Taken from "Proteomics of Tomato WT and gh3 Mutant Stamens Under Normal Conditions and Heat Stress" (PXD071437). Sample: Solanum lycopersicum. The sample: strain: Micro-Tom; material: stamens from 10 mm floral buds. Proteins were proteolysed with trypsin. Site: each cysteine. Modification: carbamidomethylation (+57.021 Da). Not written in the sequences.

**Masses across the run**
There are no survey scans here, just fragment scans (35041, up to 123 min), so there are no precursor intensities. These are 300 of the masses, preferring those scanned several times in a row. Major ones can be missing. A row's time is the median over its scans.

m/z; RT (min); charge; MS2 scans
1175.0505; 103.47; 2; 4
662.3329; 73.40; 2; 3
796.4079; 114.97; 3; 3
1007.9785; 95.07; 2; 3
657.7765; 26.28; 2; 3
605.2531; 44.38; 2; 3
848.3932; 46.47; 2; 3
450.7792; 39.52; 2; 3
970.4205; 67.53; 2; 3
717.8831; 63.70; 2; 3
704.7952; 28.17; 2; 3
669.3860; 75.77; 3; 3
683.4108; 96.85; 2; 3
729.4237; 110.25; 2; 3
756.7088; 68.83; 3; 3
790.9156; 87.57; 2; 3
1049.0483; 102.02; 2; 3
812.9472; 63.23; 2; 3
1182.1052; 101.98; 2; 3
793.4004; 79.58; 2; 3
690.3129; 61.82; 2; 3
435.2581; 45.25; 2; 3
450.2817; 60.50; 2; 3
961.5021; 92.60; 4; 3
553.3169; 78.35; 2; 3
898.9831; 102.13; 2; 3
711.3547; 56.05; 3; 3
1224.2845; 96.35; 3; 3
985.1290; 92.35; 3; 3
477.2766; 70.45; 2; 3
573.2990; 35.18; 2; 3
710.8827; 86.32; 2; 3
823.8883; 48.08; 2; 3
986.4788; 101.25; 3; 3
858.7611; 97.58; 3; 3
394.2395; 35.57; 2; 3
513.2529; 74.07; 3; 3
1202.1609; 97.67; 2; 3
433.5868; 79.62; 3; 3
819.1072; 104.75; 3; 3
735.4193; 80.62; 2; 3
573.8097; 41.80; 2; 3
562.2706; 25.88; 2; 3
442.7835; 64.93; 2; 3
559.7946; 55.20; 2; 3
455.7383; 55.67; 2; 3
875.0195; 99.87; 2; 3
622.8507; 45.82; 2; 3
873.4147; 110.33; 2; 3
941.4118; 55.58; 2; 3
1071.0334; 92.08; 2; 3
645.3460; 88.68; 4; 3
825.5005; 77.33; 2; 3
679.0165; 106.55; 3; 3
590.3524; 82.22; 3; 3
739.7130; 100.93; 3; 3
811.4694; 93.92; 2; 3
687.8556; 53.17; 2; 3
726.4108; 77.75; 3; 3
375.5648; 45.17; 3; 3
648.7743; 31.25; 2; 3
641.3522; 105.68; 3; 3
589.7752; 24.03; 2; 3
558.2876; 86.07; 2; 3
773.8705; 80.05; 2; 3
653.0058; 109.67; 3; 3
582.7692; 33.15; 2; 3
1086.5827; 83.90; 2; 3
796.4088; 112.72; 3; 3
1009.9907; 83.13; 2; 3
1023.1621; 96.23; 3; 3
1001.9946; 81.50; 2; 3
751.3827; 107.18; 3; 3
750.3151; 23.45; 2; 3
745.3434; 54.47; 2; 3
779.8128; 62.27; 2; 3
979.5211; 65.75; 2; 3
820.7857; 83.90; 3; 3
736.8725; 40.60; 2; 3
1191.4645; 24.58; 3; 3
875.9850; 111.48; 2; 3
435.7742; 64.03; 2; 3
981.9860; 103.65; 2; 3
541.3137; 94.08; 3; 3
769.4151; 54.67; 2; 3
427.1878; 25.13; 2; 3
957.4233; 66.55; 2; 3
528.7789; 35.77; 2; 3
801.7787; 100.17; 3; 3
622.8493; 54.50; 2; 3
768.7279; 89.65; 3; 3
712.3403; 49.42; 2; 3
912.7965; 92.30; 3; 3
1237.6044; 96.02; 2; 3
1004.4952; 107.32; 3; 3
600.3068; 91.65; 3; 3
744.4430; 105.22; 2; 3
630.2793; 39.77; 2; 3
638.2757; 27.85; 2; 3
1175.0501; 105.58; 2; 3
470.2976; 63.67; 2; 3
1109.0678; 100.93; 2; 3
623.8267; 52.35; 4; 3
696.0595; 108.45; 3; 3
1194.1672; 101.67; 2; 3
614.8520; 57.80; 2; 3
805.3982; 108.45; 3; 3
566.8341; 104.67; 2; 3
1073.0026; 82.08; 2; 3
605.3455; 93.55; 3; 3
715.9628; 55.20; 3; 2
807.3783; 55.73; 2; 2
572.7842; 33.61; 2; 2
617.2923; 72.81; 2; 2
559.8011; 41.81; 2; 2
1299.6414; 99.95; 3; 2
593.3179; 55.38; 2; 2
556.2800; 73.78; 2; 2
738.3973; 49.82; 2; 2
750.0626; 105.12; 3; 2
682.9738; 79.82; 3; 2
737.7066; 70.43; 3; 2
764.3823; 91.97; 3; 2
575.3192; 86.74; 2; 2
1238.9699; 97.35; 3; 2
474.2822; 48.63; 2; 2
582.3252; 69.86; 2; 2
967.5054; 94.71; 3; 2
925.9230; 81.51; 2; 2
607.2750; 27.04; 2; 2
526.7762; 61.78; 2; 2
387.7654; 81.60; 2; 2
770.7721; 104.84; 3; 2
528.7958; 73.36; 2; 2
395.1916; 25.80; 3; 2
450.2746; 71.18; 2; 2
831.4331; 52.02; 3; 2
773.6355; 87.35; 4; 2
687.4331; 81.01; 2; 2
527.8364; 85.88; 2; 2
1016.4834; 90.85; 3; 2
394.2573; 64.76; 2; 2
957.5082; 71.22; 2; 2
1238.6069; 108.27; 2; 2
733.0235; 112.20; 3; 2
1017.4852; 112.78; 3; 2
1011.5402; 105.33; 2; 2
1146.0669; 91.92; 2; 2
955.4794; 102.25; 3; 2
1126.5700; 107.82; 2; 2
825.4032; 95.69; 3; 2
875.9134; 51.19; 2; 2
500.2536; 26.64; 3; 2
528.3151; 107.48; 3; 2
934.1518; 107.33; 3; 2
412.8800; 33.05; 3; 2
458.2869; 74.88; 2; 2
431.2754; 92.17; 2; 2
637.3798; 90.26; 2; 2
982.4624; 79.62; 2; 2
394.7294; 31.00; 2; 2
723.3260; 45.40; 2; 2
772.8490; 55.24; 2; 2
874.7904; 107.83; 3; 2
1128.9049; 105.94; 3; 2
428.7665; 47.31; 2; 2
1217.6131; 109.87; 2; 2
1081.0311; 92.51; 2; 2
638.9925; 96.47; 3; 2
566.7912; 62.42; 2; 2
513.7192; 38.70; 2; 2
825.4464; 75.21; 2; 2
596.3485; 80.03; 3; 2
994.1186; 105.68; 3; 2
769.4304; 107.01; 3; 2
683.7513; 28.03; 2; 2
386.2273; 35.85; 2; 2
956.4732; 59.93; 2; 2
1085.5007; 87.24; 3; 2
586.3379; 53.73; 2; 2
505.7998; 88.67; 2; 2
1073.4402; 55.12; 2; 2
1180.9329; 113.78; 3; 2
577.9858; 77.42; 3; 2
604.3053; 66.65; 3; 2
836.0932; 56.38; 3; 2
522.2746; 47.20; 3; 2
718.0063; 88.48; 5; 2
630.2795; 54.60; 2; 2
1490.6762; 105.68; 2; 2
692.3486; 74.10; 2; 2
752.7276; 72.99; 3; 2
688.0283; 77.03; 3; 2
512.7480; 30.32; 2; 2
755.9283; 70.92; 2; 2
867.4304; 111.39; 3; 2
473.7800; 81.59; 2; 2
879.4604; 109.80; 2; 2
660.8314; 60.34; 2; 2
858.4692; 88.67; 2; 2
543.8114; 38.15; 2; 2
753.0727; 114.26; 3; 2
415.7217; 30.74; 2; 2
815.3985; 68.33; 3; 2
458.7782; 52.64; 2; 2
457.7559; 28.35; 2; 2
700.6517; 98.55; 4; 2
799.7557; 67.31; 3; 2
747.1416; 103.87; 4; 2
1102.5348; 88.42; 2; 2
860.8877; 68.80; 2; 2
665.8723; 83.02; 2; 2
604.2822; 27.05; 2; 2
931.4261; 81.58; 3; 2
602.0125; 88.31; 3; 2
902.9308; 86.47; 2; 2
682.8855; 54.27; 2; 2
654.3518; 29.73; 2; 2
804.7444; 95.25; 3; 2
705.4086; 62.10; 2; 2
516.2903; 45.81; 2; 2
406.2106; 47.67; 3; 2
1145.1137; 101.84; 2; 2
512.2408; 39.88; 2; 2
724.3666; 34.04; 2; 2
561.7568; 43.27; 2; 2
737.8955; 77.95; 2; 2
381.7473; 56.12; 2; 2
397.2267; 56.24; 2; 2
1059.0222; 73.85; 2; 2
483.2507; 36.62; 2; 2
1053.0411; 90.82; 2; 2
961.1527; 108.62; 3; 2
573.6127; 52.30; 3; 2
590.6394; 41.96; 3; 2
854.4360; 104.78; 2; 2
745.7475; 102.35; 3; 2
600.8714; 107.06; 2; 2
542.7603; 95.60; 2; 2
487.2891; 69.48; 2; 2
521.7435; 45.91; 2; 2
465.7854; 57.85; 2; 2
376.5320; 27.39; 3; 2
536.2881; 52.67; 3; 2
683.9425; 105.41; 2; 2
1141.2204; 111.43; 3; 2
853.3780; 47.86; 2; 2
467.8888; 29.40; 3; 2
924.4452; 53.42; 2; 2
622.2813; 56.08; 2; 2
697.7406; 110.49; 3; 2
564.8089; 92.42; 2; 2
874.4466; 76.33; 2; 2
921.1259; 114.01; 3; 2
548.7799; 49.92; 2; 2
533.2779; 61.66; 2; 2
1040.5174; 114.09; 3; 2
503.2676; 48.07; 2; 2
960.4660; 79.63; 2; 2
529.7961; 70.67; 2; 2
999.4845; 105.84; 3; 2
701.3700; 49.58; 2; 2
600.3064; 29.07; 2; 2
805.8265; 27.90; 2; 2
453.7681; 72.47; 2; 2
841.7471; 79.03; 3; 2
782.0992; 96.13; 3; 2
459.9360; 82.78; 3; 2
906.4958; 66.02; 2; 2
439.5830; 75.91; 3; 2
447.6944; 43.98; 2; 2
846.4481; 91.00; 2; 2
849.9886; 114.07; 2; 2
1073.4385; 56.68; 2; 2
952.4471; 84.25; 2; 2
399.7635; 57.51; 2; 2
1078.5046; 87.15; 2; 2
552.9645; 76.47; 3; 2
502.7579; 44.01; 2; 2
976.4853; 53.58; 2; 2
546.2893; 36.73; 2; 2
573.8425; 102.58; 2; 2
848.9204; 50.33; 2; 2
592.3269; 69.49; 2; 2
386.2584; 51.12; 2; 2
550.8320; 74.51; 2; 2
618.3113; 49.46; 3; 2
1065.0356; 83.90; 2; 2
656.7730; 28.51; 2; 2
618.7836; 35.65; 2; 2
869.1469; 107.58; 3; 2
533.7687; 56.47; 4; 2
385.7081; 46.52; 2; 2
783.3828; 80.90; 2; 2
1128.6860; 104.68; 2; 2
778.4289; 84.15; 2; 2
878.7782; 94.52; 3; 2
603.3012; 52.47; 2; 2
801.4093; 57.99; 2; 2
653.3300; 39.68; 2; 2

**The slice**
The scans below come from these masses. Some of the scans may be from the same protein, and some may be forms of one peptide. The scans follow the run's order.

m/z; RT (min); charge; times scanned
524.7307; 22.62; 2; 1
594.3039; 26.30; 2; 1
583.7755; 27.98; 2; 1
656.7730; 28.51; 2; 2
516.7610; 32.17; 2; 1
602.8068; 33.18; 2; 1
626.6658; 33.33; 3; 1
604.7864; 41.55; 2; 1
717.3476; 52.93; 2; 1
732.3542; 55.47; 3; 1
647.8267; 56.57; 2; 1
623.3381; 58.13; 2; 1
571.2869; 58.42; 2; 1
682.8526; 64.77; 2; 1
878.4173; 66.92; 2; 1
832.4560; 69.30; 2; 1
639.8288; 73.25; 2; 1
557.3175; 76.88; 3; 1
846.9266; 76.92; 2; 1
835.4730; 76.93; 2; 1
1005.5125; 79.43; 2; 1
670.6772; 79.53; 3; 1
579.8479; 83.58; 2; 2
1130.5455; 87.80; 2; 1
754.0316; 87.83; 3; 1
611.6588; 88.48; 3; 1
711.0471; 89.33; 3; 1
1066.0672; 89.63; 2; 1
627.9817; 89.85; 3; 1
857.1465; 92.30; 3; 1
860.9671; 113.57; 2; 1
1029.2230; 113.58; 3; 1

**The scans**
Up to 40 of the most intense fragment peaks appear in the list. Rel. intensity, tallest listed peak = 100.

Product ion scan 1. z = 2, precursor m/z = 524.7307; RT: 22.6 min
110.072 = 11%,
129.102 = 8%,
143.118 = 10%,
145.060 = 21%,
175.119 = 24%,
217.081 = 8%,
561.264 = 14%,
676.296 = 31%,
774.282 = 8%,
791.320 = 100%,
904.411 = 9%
Proposed peptides:
- SGLDDEQER | 99%
Identified fragments:
- 145.060: b(2)
- 175.119: y(1)
- 561.264: y(4)
- 676.296: y(5)
- 774.282: y(6)-NH3
- 791.320: y(6)
- 904.411: y(7)

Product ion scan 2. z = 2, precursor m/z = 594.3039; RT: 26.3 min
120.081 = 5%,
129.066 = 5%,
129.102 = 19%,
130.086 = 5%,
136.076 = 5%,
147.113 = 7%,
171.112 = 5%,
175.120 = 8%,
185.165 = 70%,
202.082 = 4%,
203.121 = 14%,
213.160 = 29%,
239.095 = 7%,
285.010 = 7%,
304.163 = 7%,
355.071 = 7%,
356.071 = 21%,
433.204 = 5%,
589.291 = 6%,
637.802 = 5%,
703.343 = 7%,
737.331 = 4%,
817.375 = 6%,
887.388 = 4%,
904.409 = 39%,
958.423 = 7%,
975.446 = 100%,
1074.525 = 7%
Proposed peptides:
- IVASNNGVEER | 99%
Identified fragments:
- 171.112: internal-VA
- 175.120: y(1)
- 185.165: a(2)
- 202.082: internal-SN
- 213.160: b(2)
- 304.163: y(2)
- 433.204: y(3)
- 589.291: y(5)
- 703.343: y(6)
- 817.375: y(7)
- 887.388: y(8)-NH3
- 904.409: y(8)
- 958.423: y(9)-NH3
- 975.446: y(9)
- 1074.525: y(10)

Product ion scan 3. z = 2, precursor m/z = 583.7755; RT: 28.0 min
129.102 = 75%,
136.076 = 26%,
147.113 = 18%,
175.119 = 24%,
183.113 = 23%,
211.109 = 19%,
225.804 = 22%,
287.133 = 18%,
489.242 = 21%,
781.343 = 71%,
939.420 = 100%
Proposed peptides:
- LNSAYEDAQR | 90%
Identified fragments:
- 136.076: immonium Y
- 175.119: y(1)
- 211.109: b(2)-NH3
- 489.242: y(4)
- 781.343: y(6)
- 939.420: y(8)

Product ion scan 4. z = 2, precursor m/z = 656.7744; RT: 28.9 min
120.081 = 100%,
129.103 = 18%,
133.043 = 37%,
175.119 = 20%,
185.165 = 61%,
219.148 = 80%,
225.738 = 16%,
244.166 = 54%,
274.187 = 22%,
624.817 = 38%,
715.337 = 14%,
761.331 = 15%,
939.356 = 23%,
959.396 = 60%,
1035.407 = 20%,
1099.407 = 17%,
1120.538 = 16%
Proposed peptides: unassigned

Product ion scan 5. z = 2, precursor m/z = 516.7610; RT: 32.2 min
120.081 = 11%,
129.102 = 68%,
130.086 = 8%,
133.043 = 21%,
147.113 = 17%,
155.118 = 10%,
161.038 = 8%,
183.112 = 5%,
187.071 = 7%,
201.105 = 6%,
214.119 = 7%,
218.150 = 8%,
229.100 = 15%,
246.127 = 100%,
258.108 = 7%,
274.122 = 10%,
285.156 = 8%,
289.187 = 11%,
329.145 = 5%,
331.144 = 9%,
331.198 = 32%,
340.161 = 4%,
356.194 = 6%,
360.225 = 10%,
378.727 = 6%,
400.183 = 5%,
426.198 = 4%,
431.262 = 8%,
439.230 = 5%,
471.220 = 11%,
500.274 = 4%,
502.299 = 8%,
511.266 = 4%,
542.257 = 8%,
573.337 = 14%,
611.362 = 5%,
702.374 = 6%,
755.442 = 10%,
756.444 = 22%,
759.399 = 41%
Proposed peptides:
- CLGEAAAAAAK | 99%
Identified fragments:
- 129.102: y(1)-H2O
- 130.086: y(1)-NH3
- 133.043: a(1)
- 147.113: y(1)
- 187.071: internal-GE
- 214.119: internal-AAA
- 218.150: y(2)
- 246.127: a(2)
- 258.108: internal-GEA
- 274.122: b(2)
- 285.156: internal-AAAA
- 289.187: y(3)
- 329.145: internal-GEAA
- 331.144: b(3)
- 360.225: y(4)
- 431.262: y(5)
- 502.299: y(6)
- 573.337: y(7)
- 702.374: y(8)
- 759.399: y(9)

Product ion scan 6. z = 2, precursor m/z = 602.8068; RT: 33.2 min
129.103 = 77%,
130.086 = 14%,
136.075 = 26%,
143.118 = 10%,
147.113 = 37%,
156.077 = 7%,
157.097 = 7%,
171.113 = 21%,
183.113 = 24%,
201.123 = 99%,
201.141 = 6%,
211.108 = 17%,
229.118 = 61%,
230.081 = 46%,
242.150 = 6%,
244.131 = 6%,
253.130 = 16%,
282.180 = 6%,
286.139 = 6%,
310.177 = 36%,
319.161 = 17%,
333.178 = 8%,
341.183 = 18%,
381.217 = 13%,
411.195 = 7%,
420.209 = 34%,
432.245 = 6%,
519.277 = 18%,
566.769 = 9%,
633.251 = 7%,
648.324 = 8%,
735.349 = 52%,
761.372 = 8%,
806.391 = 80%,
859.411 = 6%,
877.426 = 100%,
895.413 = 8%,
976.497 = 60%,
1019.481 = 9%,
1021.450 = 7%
Proposed peptides:
- EVVAASEVSGEK | 99%
Identified fragments:
- 129.103: y(1)-H2O
- 130.086: y(1)-NH3
- 143.118: internal-VA-CO
- 147.113: y(1)
- 171.113: internal-VA
- 201.123: a(2)
- 211.108: b(2)-H2O
- 229.118: b(2)
- 242.150: internal-VAA
- 244.131: internal-VSG
- 310.177: b(3)-H2O
- 333.178: y(3)
- 381.217: b(4)-H2O
- 420.209: y(4)
- 519.277: y(5)
- 648.324: y(6)
- 735.349: y(7)
- 806.391: y(8)
- 859.411: y(9)-H2O
- 877.426: y(9)
- 976.497: y(10)

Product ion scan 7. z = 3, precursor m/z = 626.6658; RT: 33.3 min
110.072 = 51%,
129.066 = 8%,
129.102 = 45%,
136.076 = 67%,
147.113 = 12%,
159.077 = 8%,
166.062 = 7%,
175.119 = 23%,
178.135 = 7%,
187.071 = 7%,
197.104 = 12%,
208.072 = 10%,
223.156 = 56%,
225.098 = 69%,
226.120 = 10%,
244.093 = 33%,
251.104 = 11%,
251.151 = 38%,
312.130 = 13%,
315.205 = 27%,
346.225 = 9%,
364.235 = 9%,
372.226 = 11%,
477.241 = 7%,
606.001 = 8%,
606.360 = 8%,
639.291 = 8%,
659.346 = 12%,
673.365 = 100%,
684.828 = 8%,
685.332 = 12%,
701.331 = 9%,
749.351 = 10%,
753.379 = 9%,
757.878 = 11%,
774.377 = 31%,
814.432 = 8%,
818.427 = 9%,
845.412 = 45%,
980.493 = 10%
Proposed peptides:
- HIILENNENKPVTNSR | 90%
Identified fragments:
- 110.072: immonium H
- 175.119: y(1)
- 223.156: a(2)
- 251.151: b(2)
- 346.225: b(3)-H2O
- 364.235: b(3)
- 477.241: y(4)
- 606.360: b(5)
- 673.365: y(6)
- 701.331: y(12)(2+)
- 757.878: y(13)(2+)
- 814.432: y(14)(2+)

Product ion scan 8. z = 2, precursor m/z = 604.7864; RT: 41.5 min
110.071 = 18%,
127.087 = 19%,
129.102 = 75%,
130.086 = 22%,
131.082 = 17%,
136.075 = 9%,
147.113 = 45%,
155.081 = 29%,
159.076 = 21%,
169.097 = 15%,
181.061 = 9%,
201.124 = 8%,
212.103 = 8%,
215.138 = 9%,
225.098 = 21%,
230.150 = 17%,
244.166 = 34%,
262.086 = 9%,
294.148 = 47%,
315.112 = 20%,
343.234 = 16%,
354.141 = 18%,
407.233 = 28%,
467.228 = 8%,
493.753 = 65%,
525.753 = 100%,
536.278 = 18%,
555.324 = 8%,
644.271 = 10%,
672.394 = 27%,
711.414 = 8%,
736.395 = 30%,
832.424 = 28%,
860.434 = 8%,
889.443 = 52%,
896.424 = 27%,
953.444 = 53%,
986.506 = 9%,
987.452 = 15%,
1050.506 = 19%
Proposed peptides:
- TGPGCSIELM[Oxidation]K | 99%
Identified fragments:
- 127.087: internal-GP-CO
- 129.102: y(1)-H2O
- 130.086: y(1)-NH3
- 131.082: a(2)
- 147.113: y(1)
- 155.081: internal-GP
- 159.076: b(2)
- 201.124: internal-SI
- 212.103: internal-GPG
- 230.150: y(2)-CH4SO
- 294.148: y(2)
- 315.112: internal-PGC
- 343.234: y(3)-CH4SO
- 407.233: y(3)
- 493.753: y(9)-CH4SO(2+)
- 525.753: y(9)(2+)
- 536.278: y(4)
- 644.271: internal-PGCSIE
- 672.394: y(6)-CH4SO
- 736.395: y(6)
- 832.424: y(7)-CH4SO
- 889.443: y(8)-CH4SO
- 896.424: y(7)
- 953.444: y(8)
- 986.506: y(9)-CH4SO
- 1050.506: y(9)

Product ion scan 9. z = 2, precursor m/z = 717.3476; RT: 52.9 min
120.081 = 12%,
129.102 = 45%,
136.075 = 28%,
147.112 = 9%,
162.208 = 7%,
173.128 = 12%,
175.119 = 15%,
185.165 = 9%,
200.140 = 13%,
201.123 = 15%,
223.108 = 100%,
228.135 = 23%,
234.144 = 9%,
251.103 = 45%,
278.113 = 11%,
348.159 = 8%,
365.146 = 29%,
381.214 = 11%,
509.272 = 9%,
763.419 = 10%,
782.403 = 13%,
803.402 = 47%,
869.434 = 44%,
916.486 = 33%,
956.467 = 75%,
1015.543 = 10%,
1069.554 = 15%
Proposed peptides:
- SYNLSSSSVQFSK | 99%
Identified fragments:
- 120.081: immonium F
- 129.102: y(1)-H2O
- 136.075: immonium Y
- 147.112: y(1)
- 173.128: internal-LS-CO
- 200.140: internal-NL-CO
- 201.123: internal-LS
- 223.108: a(2)
- 228.135: internal-NL
- 234.144: y(2)
- 251.103: b(2)
- 278.113: internal-YN
- 365.146: b(3)
- 381.214: y(3)
- 509.272: y(4)
- 782.403: y(7)
- 869.434: y(8)
- 956.467: y(9)
- 1069.554: y(10)

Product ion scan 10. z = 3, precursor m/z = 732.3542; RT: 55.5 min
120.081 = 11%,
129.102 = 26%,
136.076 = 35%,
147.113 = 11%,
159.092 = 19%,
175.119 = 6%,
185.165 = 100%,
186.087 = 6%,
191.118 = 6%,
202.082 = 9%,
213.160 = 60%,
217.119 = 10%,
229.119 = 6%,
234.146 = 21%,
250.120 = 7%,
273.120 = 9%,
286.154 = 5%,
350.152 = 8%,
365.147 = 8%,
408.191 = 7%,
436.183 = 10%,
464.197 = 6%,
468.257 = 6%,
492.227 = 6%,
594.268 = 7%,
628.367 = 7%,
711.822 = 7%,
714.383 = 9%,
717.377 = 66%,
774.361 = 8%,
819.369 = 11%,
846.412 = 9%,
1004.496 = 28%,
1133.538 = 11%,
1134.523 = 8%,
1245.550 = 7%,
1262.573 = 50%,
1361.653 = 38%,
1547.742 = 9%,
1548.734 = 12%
Proposed peptides:
- IVASNYWVEEGTEPKEESK | 99%
Identified fragments:
- 129.102: y(1)-H2O
- 136.076: immonium Y
- 147.113: y(1)
- 159.092: immonium W
- 185.165: a(2)
- 202.082: internal-SN
- 213.160: b(2)
- 217.119: y(2)-NH3
- 229.119: internal-VE
- 234.146: y(2)
- 273.120: internal-ASN
- 286.154: internal-WV
- 350.152: internal-YW
- 365.147: internal-SNY
- 436.183: internal-ASNY
- 492.227: y(4)
- 717.377: y(6)
- 774.361: y(13)(2+)
- 846.412: y(7)
- 1004.496: y(9)
- 1133.538: y(10)
- 1245.550: y(11)-NH3
- 1262.573: y(11)
- 1361.653: y(12)
- 1547.742: y(13)
- 1548.734: y(13) isotope

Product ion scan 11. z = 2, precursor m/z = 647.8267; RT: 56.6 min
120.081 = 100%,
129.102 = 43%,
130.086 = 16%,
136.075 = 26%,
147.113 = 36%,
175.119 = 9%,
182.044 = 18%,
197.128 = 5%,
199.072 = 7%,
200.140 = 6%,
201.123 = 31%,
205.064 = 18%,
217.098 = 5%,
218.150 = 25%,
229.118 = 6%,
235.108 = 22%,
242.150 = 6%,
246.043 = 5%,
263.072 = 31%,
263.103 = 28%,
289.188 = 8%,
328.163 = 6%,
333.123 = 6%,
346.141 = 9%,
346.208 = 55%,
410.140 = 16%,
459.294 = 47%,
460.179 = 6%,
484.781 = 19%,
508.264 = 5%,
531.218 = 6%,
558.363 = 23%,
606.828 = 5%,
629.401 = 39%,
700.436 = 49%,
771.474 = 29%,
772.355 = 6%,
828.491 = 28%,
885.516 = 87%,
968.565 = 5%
Proposed peptides:
- FDM[Oxidation]GGAAAVLGAAK | 99%
Identified fragments:
- 120.081: immonium F
- 129.102: y(1)-H2O
- 130.086: y(1)-NH3
- 147.113: y(1)
- 200.140: y(2)-H2O
- 201.123: y(2)-NH3
- 205.064: internal-M[Oxidation]G
- 218.150: y(2)
- 235.108: a(2)
- 242.150: internal-AAV
- 263.072: internal-DM[Oxidation]
- 263.103: b(2)
- 289.188: y(3)
- 333.123: internal-M[Oxidation]GGA
- 346.141: b(3)-CH4SO
- 346.208: y(4)
- 410.140: b(3)
- 459.294: y(5)
- 508.264: y(12)-NH3(2+)
- 531.218: b(6)-CH4SO
- 558.363: y(6)
- 629.401: y(7)
- 700.436: y(8)
- 771.474: y(9)
- 828.491: y(10)
- 885.516: y(11)

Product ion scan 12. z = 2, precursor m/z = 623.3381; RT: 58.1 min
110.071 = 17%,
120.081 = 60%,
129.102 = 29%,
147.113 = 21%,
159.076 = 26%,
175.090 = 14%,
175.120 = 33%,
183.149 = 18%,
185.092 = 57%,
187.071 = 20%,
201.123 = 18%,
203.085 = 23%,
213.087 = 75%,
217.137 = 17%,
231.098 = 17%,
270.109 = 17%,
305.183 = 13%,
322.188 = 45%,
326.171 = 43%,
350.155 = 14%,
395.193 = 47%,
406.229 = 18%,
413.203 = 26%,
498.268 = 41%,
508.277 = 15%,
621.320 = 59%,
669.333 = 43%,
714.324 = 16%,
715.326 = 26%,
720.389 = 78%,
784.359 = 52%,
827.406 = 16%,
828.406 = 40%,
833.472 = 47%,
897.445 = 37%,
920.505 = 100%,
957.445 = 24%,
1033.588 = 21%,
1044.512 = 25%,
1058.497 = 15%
Proposed peptides:
- DPLSIVSQTSAK | 99%
Identified fragments:
- 129.102: y(1)-H2O
- 147.113: y(1)
- 159.076: internal-SA
- 185.092: a(2)
- 201.123: y(2)-NH3
- 213.087: b(2)
- 305.183: y(3)
- 326.171: b(3)
- 395.193: b(4)-H2O
- 406.229: y(4)
- 413.203: b(4)
- 508.277: b(5)-H2O
- 621.320: y(6)
- 720.389: y(7)
- 833.472: y(8)
- 920.505: y(9)
- 1033.588: y(10)

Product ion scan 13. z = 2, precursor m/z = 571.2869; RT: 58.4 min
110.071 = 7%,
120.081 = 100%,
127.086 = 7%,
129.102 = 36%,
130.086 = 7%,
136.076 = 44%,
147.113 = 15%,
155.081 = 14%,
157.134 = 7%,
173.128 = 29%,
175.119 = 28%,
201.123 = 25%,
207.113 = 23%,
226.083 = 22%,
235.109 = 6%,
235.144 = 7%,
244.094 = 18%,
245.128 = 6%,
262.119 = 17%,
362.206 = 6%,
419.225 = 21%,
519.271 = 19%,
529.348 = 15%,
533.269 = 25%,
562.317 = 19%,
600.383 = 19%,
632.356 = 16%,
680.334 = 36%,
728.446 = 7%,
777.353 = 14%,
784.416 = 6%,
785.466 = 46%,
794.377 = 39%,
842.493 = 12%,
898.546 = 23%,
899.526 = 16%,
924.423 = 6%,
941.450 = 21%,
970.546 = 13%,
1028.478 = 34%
Proposed peptides:
- ISFNFNGNTK | 99%
Identified fragments:
- 120.081: immonium F
- 129.102: y(1)-H2O
- 130.086: y(1)-NH3
- 147.113: y(1)
- 173.128: a(2)
- 201.123: b(2)
- 207.113: internal-SF-CO
- 235.109: internal-SF
- 262.119: internal-FN
- 362.206: y(3)
- 419.225: y(4)
- 533.269: y(5)
- 680.334: y(6)
- 777.353: y(7)-NH3
- 794.377: y(7)
- 924.423: y(8)-NH3
- 941.450: y(8)
- 1028.478: y(9)
Likely co-fragmented peptide: QDIGQAAGLLR (2+), giving y(1) 175.119, b(2) 244.094, y(5) 529.348, y(6) 600.383, y(8) 785.466, y(9) 898.546

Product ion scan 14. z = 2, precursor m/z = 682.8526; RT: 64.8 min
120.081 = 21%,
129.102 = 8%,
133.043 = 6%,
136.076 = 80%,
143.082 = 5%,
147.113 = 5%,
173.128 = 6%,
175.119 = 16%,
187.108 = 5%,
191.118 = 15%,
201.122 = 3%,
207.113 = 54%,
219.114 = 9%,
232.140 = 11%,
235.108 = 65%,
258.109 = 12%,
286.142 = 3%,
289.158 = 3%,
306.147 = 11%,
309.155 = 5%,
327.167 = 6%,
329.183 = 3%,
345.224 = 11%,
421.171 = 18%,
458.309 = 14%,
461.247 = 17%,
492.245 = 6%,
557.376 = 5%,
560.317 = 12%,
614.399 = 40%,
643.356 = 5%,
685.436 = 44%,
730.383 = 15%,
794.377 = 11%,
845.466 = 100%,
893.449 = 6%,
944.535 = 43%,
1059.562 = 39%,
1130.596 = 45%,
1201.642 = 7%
Proposed peptides:
- YAADVCAGVILGR | 99%
Identified fragments:
- 133.043: immonium C(cam)
- 136.076: immonium Y
- 143.082: internal-AA
- 175.119: y(1)
- 207.113: a(2)
- 232.140: y(2)
- 235.108: b(2)
- 258.109: internal-AAD
- 286.142: internal-ADV
- 306.147: b(3)
- 345.224: y(3)
- 421.171: b(4)
- 458.309: y(4)
- 557.376: y(5)
- 614.399: y(6)
- 685.436: y(7)
- 845.466: y(8)
- 944.535: y(9)
- 1059.562: y(10)
- 1130.596: y(11)
- 1201.642: y(12)

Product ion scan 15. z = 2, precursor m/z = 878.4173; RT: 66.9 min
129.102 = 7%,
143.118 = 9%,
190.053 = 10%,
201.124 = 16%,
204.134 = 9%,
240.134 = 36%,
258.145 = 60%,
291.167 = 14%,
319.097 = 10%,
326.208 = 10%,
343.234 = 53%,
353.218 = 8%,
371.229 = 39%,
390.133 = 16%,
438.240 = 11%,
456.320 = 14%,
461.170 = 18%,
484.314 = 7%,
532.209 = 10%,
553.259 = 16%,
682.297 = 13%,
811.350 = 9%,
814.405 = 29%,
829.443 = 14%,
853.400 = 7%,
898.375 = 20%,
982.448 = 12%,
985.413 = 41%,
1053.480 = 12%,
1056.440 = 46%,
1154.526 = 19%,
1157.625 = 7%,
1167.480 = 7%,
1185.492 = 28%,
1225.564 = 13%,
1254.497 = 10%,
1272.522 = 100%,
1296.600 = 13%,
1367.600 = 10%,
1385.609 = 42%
Proposed peptides:
- LSGLLSEASSEEDFSGK | 99%
Identified fragments:
- 129.102: y(1)-H2O
- 201.124: b(2)
- 204.134: y(2)
- 240.134: b(3)-H2O
- 258.145: b(3)
- 291.167: y(3)
- 343.234: a(4)
- 353.218: b(4)-H2O
- 371.229: b(4)
- 438.240: y(4)
- 456.320: a(5)
- 484.314: b(5)
- 553.259: y(5)
- 811.350: y(7)
- 898.375: y(8)
- 985.413: y(9)
- 1056.440: y(10)
- 1167.480: y(11)-H2O
- 1185.492: y(11)
- 1272.522: y(12)
- 1367.600: y(13)-H2O
- 1385.609: y(13)

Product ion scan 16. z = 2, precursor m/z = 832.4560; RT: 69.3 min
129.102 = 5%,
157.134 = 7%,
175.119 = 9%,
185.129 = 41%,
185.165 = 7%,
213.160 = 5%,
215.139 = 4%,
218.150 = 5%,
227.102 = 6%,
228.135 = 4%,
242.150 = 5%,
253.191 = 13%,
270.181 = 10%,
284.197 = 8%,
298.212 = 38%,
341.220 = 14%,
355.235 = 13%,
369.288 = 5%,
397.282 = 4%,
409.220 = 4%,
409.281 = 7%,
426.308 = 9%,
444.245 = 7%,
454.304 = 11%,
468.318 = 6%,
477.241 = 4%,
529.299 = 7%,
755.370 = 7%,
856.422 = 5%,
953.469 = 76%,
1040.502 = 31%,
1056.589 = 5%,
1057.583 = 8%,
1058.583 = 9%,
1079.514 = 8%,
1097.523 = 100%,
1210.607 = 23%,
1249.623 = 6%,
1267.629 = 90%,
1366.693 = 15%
Proposed peptides:
- IALVGLGSPTSSTAAYR | 99%
Identified fragments:
- 157.134: a(2)
- 175.119: y(1)
- 185.129: b(2)
- 185.165: internal-LV-CO
- 213.160: internal-LV
- 228.135: internal-GLG
- 270.181: internal-LVG
- 284.197: internal-ALV
- 298.212: b(3)
- 341.220: internal-ALVG
- 369.288: a(4)
- 397.282: b(4)
- 409.220: y(3)
- 426.308: a(5)
- 454.304: b(5)
- 477.241: y(9)(2+)
- 755.370: y(7)
- 856.422: y(8)
- 953.469: y(9)
- 1040.502: y(10)
- 1079.514: y(11)-H2O
- 1097.523: y(11)
- 1210.607: y(12)
- 1249.623: y(13)-H2O
- 1267.629: y(13)
- 1366.693: y(14)

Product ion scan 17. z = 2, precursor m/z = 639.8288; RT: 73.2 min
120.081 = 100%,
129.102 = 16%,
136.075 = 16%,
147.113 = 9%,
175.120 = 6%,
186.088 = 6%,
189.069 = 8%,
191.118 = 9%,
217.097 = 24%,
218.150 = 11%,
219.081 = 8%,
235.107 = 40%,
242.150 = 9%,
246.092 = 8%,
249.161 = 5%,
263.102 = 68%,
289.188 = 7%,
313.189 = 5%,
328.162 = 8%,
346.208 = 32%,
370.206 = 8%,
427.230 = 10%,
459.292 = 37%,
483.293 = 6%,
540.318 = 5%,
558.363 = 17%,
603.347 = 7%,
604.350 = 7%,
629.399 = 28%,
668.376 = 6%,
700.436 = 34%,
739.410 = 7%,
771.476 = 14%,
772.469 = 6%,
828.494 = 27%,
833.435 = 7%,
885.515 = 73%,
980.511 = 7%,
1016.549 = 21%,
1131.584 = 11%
Compared with scan 11, the neutral mass is about 16.00 Da lighter. Shared peaks include that scan's y(4), y(5), y(6), y(7), y(8), y(9), y(10) and y(11).
Proposed peptides:
- FDMGGAAAVLGAAK | 99%
Identified fragments:
- 120.081: immonium F
- 129.102: y(1)-H2O
- 147.113: y(1)
- 186.088: internal-GGA
- 189.069: internal-MG
- 218.150: y(2)
- 235.107: a(2)
- 242.150: internal-AAV
- 246.092: internal-MGG
- 263.102: b(2)
- 289.188: y(3)
- 313.189: internal-AAAV
- 346.208: y(4)
- 459.292: y(5)
- 558.363: y(6)
- 629.399: y(7)
- 700.436: y(8)
- 771.476: y(9)
- 828.494: y(10)
- 885.515: y(11)
- 1016.549: y(12)
- 1131.584: y(13)

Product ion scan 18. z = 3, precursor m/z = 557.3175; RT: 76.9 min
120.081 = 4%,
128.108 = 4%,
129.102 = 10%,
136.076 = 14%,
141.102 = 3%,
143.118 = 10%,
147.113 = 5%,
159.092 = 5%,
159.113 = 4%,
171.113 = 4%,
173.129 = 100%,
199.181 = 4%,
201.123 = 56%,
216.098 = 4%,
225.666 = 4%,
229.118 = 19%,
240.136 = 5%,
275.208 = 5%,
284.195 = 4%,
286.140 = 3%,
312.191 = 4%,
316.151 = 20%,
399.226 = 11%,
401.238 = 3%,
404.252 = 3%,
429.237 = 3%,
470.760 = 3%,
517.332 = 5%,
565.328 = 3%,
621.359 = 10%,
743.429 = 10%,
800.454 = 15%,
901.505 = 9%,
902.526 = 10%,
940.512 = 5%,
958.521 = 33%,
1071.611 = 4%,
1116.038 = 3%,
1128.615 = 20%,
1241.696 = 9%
Proposed peptides:
- SLDILGLGTGPEIEKK | 99%
Identified fragments:
- 129.102: y(1)-H2O
- 143.118: internal-LG-CO
- 147.113: y(1)
- 171.113: internal-LG
- 173.129: a(2)
- 201.123: b(2)
- 216.098: internal-GTG
- 229.118: internal-LD
- 275.208: y(2)
- 284.195: internal-ILG
- 316.151: b(3)
- 399.226: internal-DILG
- 401.238: a(4)
- 404.252: y(3)
- 429.237: b(4)
- 470.760: y(9)-H2O(2+)
- 517.332: y(4)
- 621.359: y(12)(2+)
- 743.429: y(6)
- 800.454: y(7)
- 901.505: y(8)
- 940.512: y(9)-H2O
- 958.521: y(9)
- 1071.611: y(10)
- 1128.615: y(11)
- 1241.696: y(12)

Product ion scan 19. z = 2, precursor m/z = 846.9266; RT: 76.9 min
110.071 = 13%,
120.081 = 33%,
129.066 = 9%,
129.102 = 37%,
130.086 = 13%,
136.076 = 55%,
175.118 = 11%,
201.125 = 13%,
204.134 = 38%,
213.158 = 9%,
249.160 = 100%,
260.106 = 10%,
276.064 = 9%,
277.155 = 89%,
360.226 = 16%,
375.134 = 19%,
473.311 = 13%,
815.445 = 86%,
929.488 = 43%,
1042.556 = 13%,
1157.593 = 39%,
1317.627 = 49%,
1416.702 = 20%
Proposed peptides:
- IYVCDINPNMLGVGK | 99%
Identified fragments:
- 129.102: y(1)-H2O
- 130.086: y(1)-NH3
- 136.076: immonium Y
- 204.134: y(2)
- 249.160: a(2)
- 260.106: internal-VC
- 276.064: internal-CD
- 277.155: b(2)
- 360.226: y(4)
- 375.134: internal-VCD
- 473.311: y(5)
- 815.445: y(8)
- 929.488: y(9)
- 1042.556: y(10)
- 1157.593: y(11)
- 1317.627: y(12)
- 1416.702: y(13)

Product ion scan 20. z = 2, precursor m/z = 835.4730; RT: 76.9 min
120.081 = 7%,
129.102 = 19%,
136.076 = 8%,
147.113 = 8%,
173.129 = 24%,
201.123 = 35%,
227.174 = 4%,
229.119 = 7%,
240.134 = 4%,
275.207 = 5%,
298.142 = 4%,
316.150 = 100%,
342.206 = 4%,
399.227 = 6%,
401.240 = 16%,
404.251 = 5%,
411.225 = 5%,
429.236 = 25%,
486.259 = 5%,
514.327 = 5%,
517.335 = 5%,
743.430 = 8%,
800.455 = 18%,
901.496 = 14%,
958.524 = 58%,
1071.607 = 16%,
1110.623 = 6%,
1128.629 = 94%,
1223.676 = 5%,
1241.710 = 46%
Same neutral mass as scan 18, in a different charge state and at about the same time. Recurring here: scan 18's y(4), y(6), y(7), y(8), y(9), y(10), y(11) and y(12).
Proposed peptides:
- SLDILGLGTGPEIEKK | 99%
Identified fragments:
- 129.102: y(1)-H2O
- 147.113: y(1)
- 173.129: a(2)
- 201.123: b(2)
- 227.174: internal-IL
- 229.119: internal-LD
- 275.207: y(2)
- 298.142: b(3)-H2O
- 316.150: b(3)
- 342.206: internal-LDI
- 399.227: internal-DILG
- 401.240: a(4)
- 404.251: y(3)
- 411.225: b(4)-H2O
- 429.236: b(4)
- 517.335: y(4)
- 743.430: y(6)
- 800.455: y(7)
- 901.496: y(8)
- 958.524: y(9)
- 1071.607: y(10)
- 1110.623: y(11)-H2O
- 1128.629: y(11)
- 1241.710: y(12)

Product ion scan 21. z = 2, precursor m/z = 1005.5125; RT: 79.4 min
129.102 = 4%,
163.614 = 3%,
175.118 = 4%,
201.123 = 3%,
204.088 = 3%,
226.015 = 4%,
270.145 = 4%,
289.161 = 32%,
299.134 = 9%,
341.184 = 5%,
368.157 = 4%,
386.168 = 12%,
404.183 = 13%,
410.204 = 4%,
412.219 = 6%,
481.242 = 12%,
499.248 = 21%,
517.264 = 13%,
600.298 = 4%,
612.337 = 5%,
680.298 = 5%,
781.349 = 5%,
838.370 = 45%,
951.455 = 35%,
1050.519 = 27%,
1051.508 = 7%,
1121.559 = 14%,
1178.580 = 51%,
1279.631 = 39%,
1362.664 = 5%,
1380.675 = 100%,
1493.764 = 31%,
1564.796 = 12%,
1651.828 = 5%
Proposed peptides:
- LSSASAITTGAVLGTFEDNR | 99%
Identified fragments:
- 175.118: y(1)
- 201.123: b(2)
- 270.145: b(3)-H2O
- 289.161: y(2)
- 341.184: b(4)-H2O
- 404.183: y(3)
- 499.248: b(6)-H2O
- 517.264: b(6)
- 612.337: b(7)-H2O
- 680.298: y(5)
- 781.349: y(6)
- 838.370: y(7)
- 951.455: y(8)
- 1050.519: y(9)
- 1121.559: y(10)
- 1178.580: y(11)
- 1279.631: y(12)
- 1362.664: y(13)-H2O
- 1380.675: y(13)
- 1493.764: y(14)
- 1564.796: y(15)
- 1651.828: y(16)

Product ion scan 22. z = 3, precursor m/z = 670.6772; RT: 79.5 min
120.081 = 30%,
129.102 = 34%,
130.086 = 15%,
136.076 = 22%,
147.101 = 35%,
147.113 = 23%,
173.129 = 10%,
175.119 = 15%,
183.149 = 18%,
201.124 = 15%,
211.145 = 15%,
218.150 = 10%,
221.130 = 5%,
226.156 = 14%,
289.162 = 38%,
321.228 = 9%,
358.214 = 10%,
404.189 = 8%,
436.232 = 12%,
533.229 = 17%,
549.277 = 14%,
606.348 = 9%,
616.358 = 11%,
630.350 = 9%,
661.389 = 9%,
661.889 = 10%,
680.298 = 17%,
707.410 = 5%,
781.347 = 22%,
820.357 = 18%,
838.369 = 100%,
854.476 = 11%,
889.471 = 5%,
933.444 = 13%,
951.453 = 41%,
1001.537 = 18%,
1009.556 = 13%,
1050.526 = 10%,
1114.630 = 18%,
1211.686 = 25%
Same neutral mass as scan 21, in a different charge state and at about the same time. The peaks in common include scan 21's y(1), y(2), y(3), y(5), y(6), y(7), y(8) and y(9).
Proposed peptides:
- LSSASAITTGAVLGTFEDNR | 99%
Identified fragments:
- 120.081: immonium F
- 173.129: a(2)
- 175.119: y(1)
- 201.124: b(2)
- 289.162: y(2)
- 404.189: y(3)
- 533.229: y(4)
- 630.350: b(7)
- 680.298: y(5)
- 781.347: y(6)
- 820.357: y(7)-H2O
- 838.369: y(7)
- 889.471: b(10)
- 933.444: y(8)-H2O
- 951.453: y(8)
- 1050.526: y(9)

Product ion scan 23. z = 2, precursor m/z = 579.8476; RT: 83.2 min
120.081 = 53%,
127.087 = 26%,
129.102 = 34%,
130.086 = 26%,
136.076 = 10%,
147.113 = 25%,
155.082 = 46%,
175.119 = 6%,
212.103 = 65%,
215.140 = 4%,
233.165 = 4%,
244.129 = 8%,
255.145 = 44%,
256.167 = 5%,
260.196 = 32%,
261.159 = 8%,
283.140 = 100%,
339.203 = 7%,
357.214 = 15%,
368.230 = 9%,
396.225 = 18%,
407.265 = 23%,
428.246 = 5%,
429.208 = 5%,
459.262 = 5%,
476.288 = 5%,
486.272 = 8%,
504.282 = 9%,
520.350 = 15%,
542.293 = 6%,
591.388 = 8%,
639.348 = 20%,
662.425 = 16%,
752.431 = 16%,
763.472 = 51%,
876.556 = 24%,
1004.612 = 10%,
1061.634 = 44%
Proposed peptides:
- PGGAITAALFLK | 99%
Identified fragments:
- 120.081: immonium F
- 127.087: a(2)
- 129.102: y(1)-H2O
- 130.086: y(1)-NH3
- 147.113: y(1)
- 155.082: b(2)
- 212.103: b(3)
- 215.140: internal-IT
- 233.165: internal-LF-CO
- 244.129: internal-TAA
- 255.145: a(4)
- 256.167: internal-AAL
- 260.196: y(2)
- 261.159: internal-LF
- 283.140: b(4)
- 357.214: internal-AITA
- 368.230: a(5)
- 396.225: b(5)
- 407.265: y(3)
- 520.350: y(4)
- 591.388: y(5)
- 639.348: b(8)
- 662.425: y(6)
- 752.431: b(9)
- 763.472: y(7)
- 876.556: y(8)
- 1004.612: y(10)
- 1061.634: y(11)

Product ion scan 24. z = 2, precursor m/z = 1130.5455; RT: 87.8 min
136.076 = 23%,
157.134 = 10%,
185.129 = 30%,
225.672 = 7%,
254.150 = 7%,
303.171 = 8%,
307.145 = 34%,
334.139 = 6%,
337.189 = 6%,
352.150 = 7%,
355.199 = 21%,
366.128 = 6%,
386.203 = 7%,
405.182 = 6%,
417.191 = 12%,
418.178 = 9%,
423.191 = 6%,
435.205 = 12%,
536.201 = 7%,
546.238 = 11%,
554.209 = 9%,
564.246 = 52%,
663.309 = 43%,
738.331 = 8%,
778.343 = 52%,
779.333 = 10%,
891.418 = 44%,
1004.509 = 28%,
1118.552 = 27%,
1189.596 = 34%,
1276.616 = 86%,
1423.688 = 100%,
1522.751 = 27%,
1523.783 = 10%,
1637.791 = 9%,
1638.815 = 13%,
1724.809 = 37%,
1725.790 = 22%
Proposed peptides:
- IASTYSDVFSANILDVEQCK | 99%
Identified fragments:
- 136.076: immonium Y
- 157.134: a(2)
- 185.129: b(2)
- 254.150: b(3)-H2O
- 307.145: y(2)
- 334.139: internal-STY-H2O
- 352.150: internal-STY
- 355.199: b(4)-H2O
- 366.128: internal-YSD
- 386.203: internal-SANI
- 417.191: y(3)-H2O
- 418.178: y(3)-NH3
- 435.205: y(3)
- 546.238: y(4)-H2O
- 564.246: y(4)
- 663.309: y(5)
- 738.331: b(7)
- 778.343: y(6)
- 891.418: y(7)
- 1004.509: y(8)
- 1118.552: y(9)
- 1189.596: y(10)
- 1276.616: y(11)
- 1423.688: y(12)
- 1522.751: y(13)
- 1637.791: y(14)
- 1724.809: y(15)

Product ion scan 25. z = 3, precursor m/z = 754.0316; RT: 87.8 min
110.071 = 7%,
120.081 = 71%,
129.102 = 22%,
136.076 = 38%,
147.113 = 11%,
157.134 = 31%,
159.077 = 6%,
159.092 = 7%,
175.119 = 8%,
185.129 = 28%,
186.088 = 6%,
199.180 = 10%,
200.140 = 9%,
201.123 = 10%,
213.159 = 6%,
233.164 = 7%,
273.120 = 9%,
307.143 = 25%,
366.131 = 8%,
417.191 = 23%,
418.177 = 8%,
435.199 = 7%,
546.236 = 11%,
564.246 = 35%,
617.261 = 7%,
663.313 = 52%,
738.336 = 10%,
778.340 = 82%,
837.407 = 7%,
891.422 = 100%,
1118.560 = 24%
Same neutral mass as scan 24, in a different charge state and at about the same time. Shared peaks include scan 24's b(7), y(2), y(3), y(4), y(5), y(6), y(7) and y(9).
Proposed peptides:
- IASTYSDVFSANILDVEQCK | 99%
Identified fragments:
- 120.081: immonium F
- 129.102: y(1)-H2O
- 136.076: immonium Y
- 147.113: y(1)
- 157.134: a(2)
- 159.077: internal-AS
- 185.129: b(2)
- 186.088: internal-AN
- 273.120: internal-SAN
- 307.143: y(2)
- 366.131: internal-YSD
- 417.191: y(3)-H2O
- 418.177: y(3)-NH3
- 435.199: y(3)
- 546.236: y(4)-H2O
- 564.246: y(4)
- 663.313: y(5)
- 738.336: b(7)
- 778.340: y(6)
- 837.407: b(8)
- 891.422: y(7)
- 1118.560: y(9)

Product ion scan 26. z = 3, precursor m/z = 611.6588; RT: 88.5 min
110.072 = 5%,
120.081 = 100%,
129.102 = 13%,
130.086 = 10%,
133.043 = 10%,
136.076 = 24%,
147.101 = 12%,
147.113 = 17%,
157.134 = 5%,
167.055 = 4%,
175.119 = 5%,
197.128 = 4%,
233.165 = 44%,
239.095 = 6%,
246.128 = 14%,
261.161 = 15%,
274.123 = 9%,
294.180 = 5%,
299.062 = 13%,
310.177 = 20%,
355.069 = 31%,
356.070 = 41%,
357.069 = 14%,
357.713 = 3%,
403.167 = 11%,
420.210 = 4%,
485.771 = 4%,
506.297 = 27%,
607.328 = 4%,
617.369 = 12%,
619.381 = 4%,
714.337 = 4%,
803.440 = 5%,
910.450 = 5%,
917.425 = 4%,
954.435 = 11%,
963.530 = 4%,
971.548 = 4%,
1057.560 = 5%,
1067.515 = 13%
Proposed peptides:
- FLCLELSHVDIPVYK | 99%
Identified fragments:
- 110.072: immonium H
- 120.081: immonium F
- 129.102: y(1)-H2O
- 130.086: y(1)-NH3
- 133.043: immonium C(cam)
- 136.076: immonium Y
- 147.113: y(1)
- 197.128: internal-PV
- 233.165: a(2)
- 246.128: internal-LC-CO
- 261.161: b(2)
- 274.123: internal-LC
- 310.177: y(2)
- 403.167: internal-CLE
- 485.771: y(8)(2+)
- 506.297: y(4)
- 619.381: y(5)
- 1057.560: y(9)

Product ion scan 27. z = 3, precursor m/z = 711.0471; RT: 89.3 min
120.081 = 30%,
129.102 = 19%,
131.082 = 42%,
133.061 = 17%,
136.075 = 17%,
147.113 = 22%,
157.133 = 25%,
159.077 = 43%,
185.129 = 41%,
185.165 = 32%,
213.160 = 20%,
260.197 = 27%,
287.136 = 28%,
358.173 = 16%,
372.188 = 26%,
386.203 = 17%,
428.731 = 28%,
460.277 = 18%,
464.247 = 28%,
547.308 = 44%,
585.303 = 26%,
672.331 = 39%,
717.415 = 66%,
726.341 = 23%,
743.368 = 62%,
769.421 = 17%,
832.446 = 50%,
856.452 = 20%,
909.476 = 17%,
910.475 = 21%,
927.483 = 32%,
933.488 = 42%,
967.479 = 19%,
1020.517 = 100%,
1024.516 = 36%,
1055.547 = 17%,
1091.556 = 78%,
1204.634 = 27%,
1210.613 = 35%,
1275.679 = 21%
Proposed peptides:
- SAQASNIAIALASTDGLSAELK | 99%
Identified fragments:
- 129.102: y(1)-H2O
- 131.082: a(2)
- 147.113: y(1)
- 157.133: internal-IA-CO
- 159.077: b(2)
- 185.129: internal-IA
- 260.197: y(2)
- 287.136: b(3)
- 358.173: b(4)
- 386.203: internal-ASNI
- 460.277: y(4)
- 547.308: y(5)
- 672.331: b(7)
- 717.415: y(7)
- 726.341: b(8)-NH3
- 743.368: b(8)
- 832.446: y(8)
- 856.452: b(9)
- 909.476: b(10)-H2O
- 927.483: b(10)
- 933.488: y(9)
- 1020.517: y(10)
- 1091.556: y(11)
- 1204.634: y(12)
- 1275.679: y(13)

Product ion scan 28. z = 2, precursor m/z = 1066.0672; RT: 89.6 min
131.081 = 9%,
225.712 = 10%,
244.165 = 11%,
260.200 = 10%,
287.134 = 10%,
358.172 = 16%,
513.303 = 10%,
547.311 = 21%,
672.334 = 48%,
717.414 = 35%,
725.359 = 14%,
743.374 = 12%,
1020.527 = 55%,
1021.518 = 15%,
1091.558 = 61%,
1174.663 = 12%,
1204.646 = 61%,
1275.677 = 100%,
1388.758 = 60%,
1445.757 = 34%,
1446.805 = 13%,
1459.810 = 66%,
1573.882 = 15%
The same neutral mass as scan 27, at another charge and at about the same time. The peaks in common include that scan's b(8), y(2), y(5), y(7), y(10), y(11), y(12) and y(13).
Proposed peptides:
- SAQASNIAIALASTDGLSAELK | 99%
Identified fragments:
- 131.081: a(2)
- 260.200: y(2)
- 287.134: b(3)
- 358.172: b(4)
- 547.311: y(5)
- 672.334: b(7)
- 717.414: y(7)
- 725.359: b(8)-H2O
- 743.374: b(8)
- 1020.527: y(10)
- 1091.558: y(11)
- 1204.646: y(12)
- 1275.677: y(13)
- 1388.758: y(14)
- 1459.810: y(15)

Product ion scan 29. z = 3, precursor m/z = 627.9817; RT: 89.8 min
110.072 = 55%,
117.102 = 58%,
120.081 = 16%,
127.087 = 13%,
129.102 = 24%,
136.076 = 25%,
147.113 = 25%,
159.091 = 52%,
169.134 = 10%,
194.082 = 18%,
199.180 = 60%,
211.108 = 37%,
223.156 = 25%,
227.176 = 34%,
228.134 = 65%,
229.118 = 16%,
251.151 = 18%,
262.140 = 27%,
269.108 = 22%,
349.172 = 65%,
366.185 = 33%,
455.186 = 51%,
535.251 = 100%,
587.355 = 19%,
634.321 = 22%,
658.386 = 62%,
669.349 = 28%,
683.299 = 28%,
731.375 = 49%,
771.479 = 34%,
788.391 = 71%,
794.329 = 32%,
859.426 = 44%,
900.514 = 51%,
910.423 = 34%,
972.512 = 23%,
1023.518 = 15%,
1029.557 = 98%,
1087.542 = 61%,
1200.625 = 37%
Proposed peptides:
- VQWMHIDLAGPVWSDK | 99%
Identified fragments:
- 110.072: immonium H
- 129.102: y(1)-H2O
- 147.113: y(1)
- 159.091: immonium W
- 211.108: b(2)-NH3
- 223.156: internal-HI-CO
- 228.134: b(2)
- 229.118: internal-ID
- 251.151: internal-HI
- 262.140: y(2)
- 269.108: internal-MH
- 349.172: y(3)
- 366.185: y(6)(2+)
- 455.186: internal-WMH
- 535.251: y(4)
- 634.321: y(5)
- 669.349: y(12)(2+)
- 731.375: y(6)
- 788.391: y(7)
- 859.426: y(8)
- 910.423: b(7)
- 972.512: y(9)
- 1023.518: b(8)
- 1087.542: y(10)
- 1200.625: y(11)
Likely co-fragmented peptide: LLEEIAEIVAR (2+), giving b(2) 227.176, y(5) 587.355, y(6) 658.386, y(8) 900.514, y(9) 1029.557

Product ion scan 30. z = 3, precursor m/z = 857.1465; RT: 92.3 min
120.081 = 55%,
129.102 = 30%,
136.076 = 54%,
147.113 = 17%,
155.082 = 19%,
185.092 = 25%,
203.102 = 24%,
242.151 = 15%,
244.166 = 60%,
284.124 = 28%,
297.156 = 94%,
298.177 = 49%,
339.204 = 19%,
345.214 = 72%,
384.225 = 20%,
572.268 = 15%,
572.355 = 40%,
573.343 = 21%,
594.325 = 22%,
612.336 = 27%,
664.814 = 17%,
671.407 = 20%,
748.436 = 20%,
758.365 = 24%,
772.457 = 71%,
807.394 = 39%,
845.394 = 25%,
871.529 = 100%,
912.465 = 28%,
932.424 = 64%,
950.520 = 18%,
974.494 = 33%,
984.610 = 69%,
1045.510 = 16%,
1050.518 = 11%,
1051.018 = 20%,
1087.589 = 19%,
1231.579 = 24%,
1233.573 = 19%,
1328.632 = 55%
Proposed peptides:
- TTLPAQPGIALSTGNYIVTVGIGTPK | 90%
Identified fragments:
- 129.102: y(1)-H2O
- 136.076: immonium Y
- 147.113: y(1)
- 155.082: internal-PG
- 185.092: b(2)-H2O
- 203.102: b(2)
- 242.151: internal-GIA
- 244.166: y(2)
- 297.156: internal-PAQ
- 298.177: b(3)-H2O
- 339.204: internal-PGIA
- 345.214: y(3)
- 384.225: y(4)-H2O
- 594.325: b(6)-H2O
- 612.336: b(6)
- 671.407: y(7)
- 772.457: y(8)
- 871.529: y(9)
- 984.610: y(10)

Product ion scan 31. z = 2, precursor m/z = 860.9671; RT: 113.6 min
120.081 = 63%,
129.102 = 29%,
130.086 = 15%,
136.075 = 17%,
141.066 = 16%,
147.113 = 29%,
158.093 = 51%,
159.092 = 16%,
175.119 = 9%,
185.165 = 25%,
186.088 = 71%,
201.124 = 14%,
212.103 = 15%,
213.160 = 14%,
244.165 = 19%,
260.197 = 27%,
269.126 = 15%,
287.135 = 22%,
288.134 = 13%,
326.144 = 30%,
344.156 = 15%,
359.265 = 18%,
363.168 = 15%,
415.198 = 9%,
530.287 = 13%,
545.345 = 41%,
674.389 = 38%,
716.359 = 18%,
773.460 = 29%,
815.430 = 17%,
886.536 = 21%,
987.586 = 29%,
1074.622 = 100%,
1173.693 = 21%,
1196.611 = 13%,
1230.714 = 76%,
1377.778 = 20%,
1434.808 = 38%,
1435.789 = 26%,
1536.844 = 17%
Proposed peptides:
- NATGFGVSTLVEWVLK | 99%
Identified fragments:
- 120.081: immonium F
- 129.102: y(1)-H2O
- 130.086: y(1)-NH3
- 147.113: y(1)
- 158.093: a(2)
- 159.092: immonium W
- 185.165: internal-LV-CO
- 186.088: b(2)
- 213.160: internal-LV
- 260.197: y(2)
- 269.126: b(3)-H2O
- 287.135: b(3)
- 326.144: b(4)-H2O
- 344.156: b(4)
- 359.265: y(3)
- 363.168: internal-TGFG
- 415.198: internal-VEW
- 545.345: y(4)
- 674.389: y(5)
- 773.460: y(6)
- 886.536: y(7)
- 987.586: y(8)
- 1074.622: y(9)
- 1173.693: y(10)
- 1230.714: y(11)
- 1377.778: y(12)
- 1434.808: y(13)

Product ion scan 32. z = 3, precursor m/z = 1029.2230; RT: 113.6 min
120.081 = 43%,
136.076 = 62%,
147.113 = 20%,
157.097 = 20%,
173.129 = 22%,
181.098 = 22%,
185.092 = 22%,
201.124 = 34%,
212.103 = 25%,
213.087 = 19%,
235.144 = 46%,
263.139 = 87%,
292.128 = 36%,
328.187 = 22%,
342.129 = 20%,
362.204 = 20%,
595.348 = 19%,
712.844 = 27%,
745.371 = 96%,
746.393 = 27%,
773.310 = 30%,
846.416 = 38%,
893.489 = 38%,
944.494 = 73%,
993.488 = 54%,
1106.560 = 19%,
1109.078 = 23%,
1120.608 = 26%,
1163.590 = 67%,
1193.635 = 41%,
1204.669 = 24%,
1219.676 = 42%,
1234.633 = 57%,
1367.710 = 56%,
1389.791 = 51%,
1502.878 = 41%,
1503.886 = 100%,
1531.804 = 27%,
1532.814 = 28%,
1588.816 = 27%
Proposed peptides:
- IVDLATLTGACVVALGPSIAGIFTPSDDLAK | 90%
Identified fragments:
- 120.081: immonium F
- 147.113: y(1)
- 201.124: y(2)-NH3
- 328.187: b(3)
- 362.204: internal-IFT
- 595.348: b(6)-H2O
- 745.371: y(7)
- 846.416: y(8)
- 993.488: y(9)
- 1106.560: y(10)
- 1163.590: y(11)
- 1234.633: y(12)
- 1531.804: y(15)
- 1532.814: y(15) isotope
- 1588.816: y(16)

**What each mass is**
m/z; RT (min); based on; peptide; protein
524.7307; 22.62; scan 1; SGLDDEQER; Membrane protein of ER body-like protein (A0A3Q7FMX6)
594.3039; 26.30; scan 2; IVASNNGVEER; Membrane protein of ER body-like protein (A0A3Q7FMX6)
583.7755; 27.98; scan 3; LNSAYEDAQR; YTH domain-containing family protein (A0A3Q7JYT0)
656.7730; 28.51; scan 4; unassigned; -
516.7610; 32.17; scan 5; CLGEAAAAAAK; LapN
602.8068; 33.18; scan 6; EVVAASEVSGEK; LapN
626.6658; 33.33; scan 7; HIILENNENKPVTNSR; YTH domain-containing family protein (A0A3Q7JYT0)
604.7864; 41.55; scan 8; TGPGCSIELM[Oxidation]K; LapN
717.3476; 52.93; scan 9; SYNLSSSSVQFSK; Membrane protein of ER body-like protein (A0A3Q7FMX6)
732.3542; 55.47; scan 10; IVASNYWVEEGTEPKEESK; Membrane protein of ER body-like protein (A0A3Q7FMX6)
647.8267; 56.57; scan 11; FDM[Oxidation]GGAAAVLGAAK; LapN
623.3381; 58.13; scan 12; DPLSIVSQTSAK; Peptidase A1 domain-containing protein (K4CLT6)
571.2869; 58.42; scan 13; ISFNFNGNTK; Peptidase A1 domain-containing protein (K4CLT6)
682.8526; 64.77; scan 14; YAADVCAGVILGR; LapN
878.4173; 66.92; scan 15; LSGLLSEASSEEDFSGK; LapN
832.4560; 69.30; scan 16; IALVGLGSPTSSTAAYR; LapN
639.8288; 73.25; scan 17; FDMGGAAAVLGAAK; LapN
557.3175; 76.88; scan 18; SLDILGLGTGPEIEKK; LapN
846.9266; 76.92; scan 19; IYVCDINPNMLGVGK; COQ5
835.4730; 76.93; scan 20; SLDILGLGTGPEIEKK; LapN
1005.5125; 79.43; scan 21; LSSASAITTGAVLGTFEDNR; LapN
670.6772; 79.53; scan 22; LSSASAITTGAVLGTFEDNR; LapN
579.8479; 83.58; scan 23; PGGAITAALFLK; LapN
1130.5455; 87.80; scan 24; IASTYSDVFSANILDVEQCK; LapN
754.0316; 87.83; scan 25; IASTYSDVFSANILDVEQCK; LapN
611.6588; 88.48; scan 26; FLCLELSHVDIPVYK; COQ5
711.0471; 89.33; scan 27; SAQASNIAIALASTDGLSAELK; LapN
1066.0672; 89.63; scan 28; SAQASNIAIALASTDGLSAELK; LapN
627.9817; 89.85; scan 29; VQWMHIDLAGPVWSDK; LapN
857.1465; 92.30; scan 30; TTLPAQPGIALSTGNYIVTVGIGTPK; Peptidase A1 domain-containing protein (K4CLT6)
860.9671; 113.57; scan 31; NATGFGVSTLVEWVLK; LapN
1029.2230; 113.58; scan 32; IVDLATLTGACVVALGPSIAGIFTPSDDLAK; LapN

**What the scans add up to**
- Scans 1, 2, 9 and 10: 4 peptides of Membrane protein of ER body-like protein (LOC101245142, A0A3Q7FMX6). These scans cover residues 105-113, 194-204, 215-233 and 453-465 of its 1206 residues.
- Scans 3 and 7: 2 peptides of YTH domain-containing family protein (LOC101245931, A0A3Q7JYT0). These scans cover residues 394-403 and 471-486 of its 725 residues.
- Scans 5, 6, 8, 11, 14, 15, 16, 17, 18, 20, 21, 22, 23, 24, 25, 27, 28, 29, 31 and 32: 15 peptides of Neutral leucine aminopeptidase, chloroplastic (LapN, Q42876). These scans cover residues 113-129, 146-215, 227-242, 245-257, 279-298, 352-376, 444-486, 514-525, 532-547 and 550-565 of its 569 residues.
- Scans 12, 13 and 30: 3 peptides of Peptidase A1 domain-containing protein (LOC101264237, K4CLT6). These scans cover residues 145-170, 295-306 and 432-441 of its 501 residues.
- Scans 19 and 26: 2 peptides of 2-methoxy-6-polyprenyl-1,4-benzoquinol methylase, mitochondrial (COQ5, A0A3Q7EI50). These scans cover residues 130-144 and 207-221 of its 292 residues.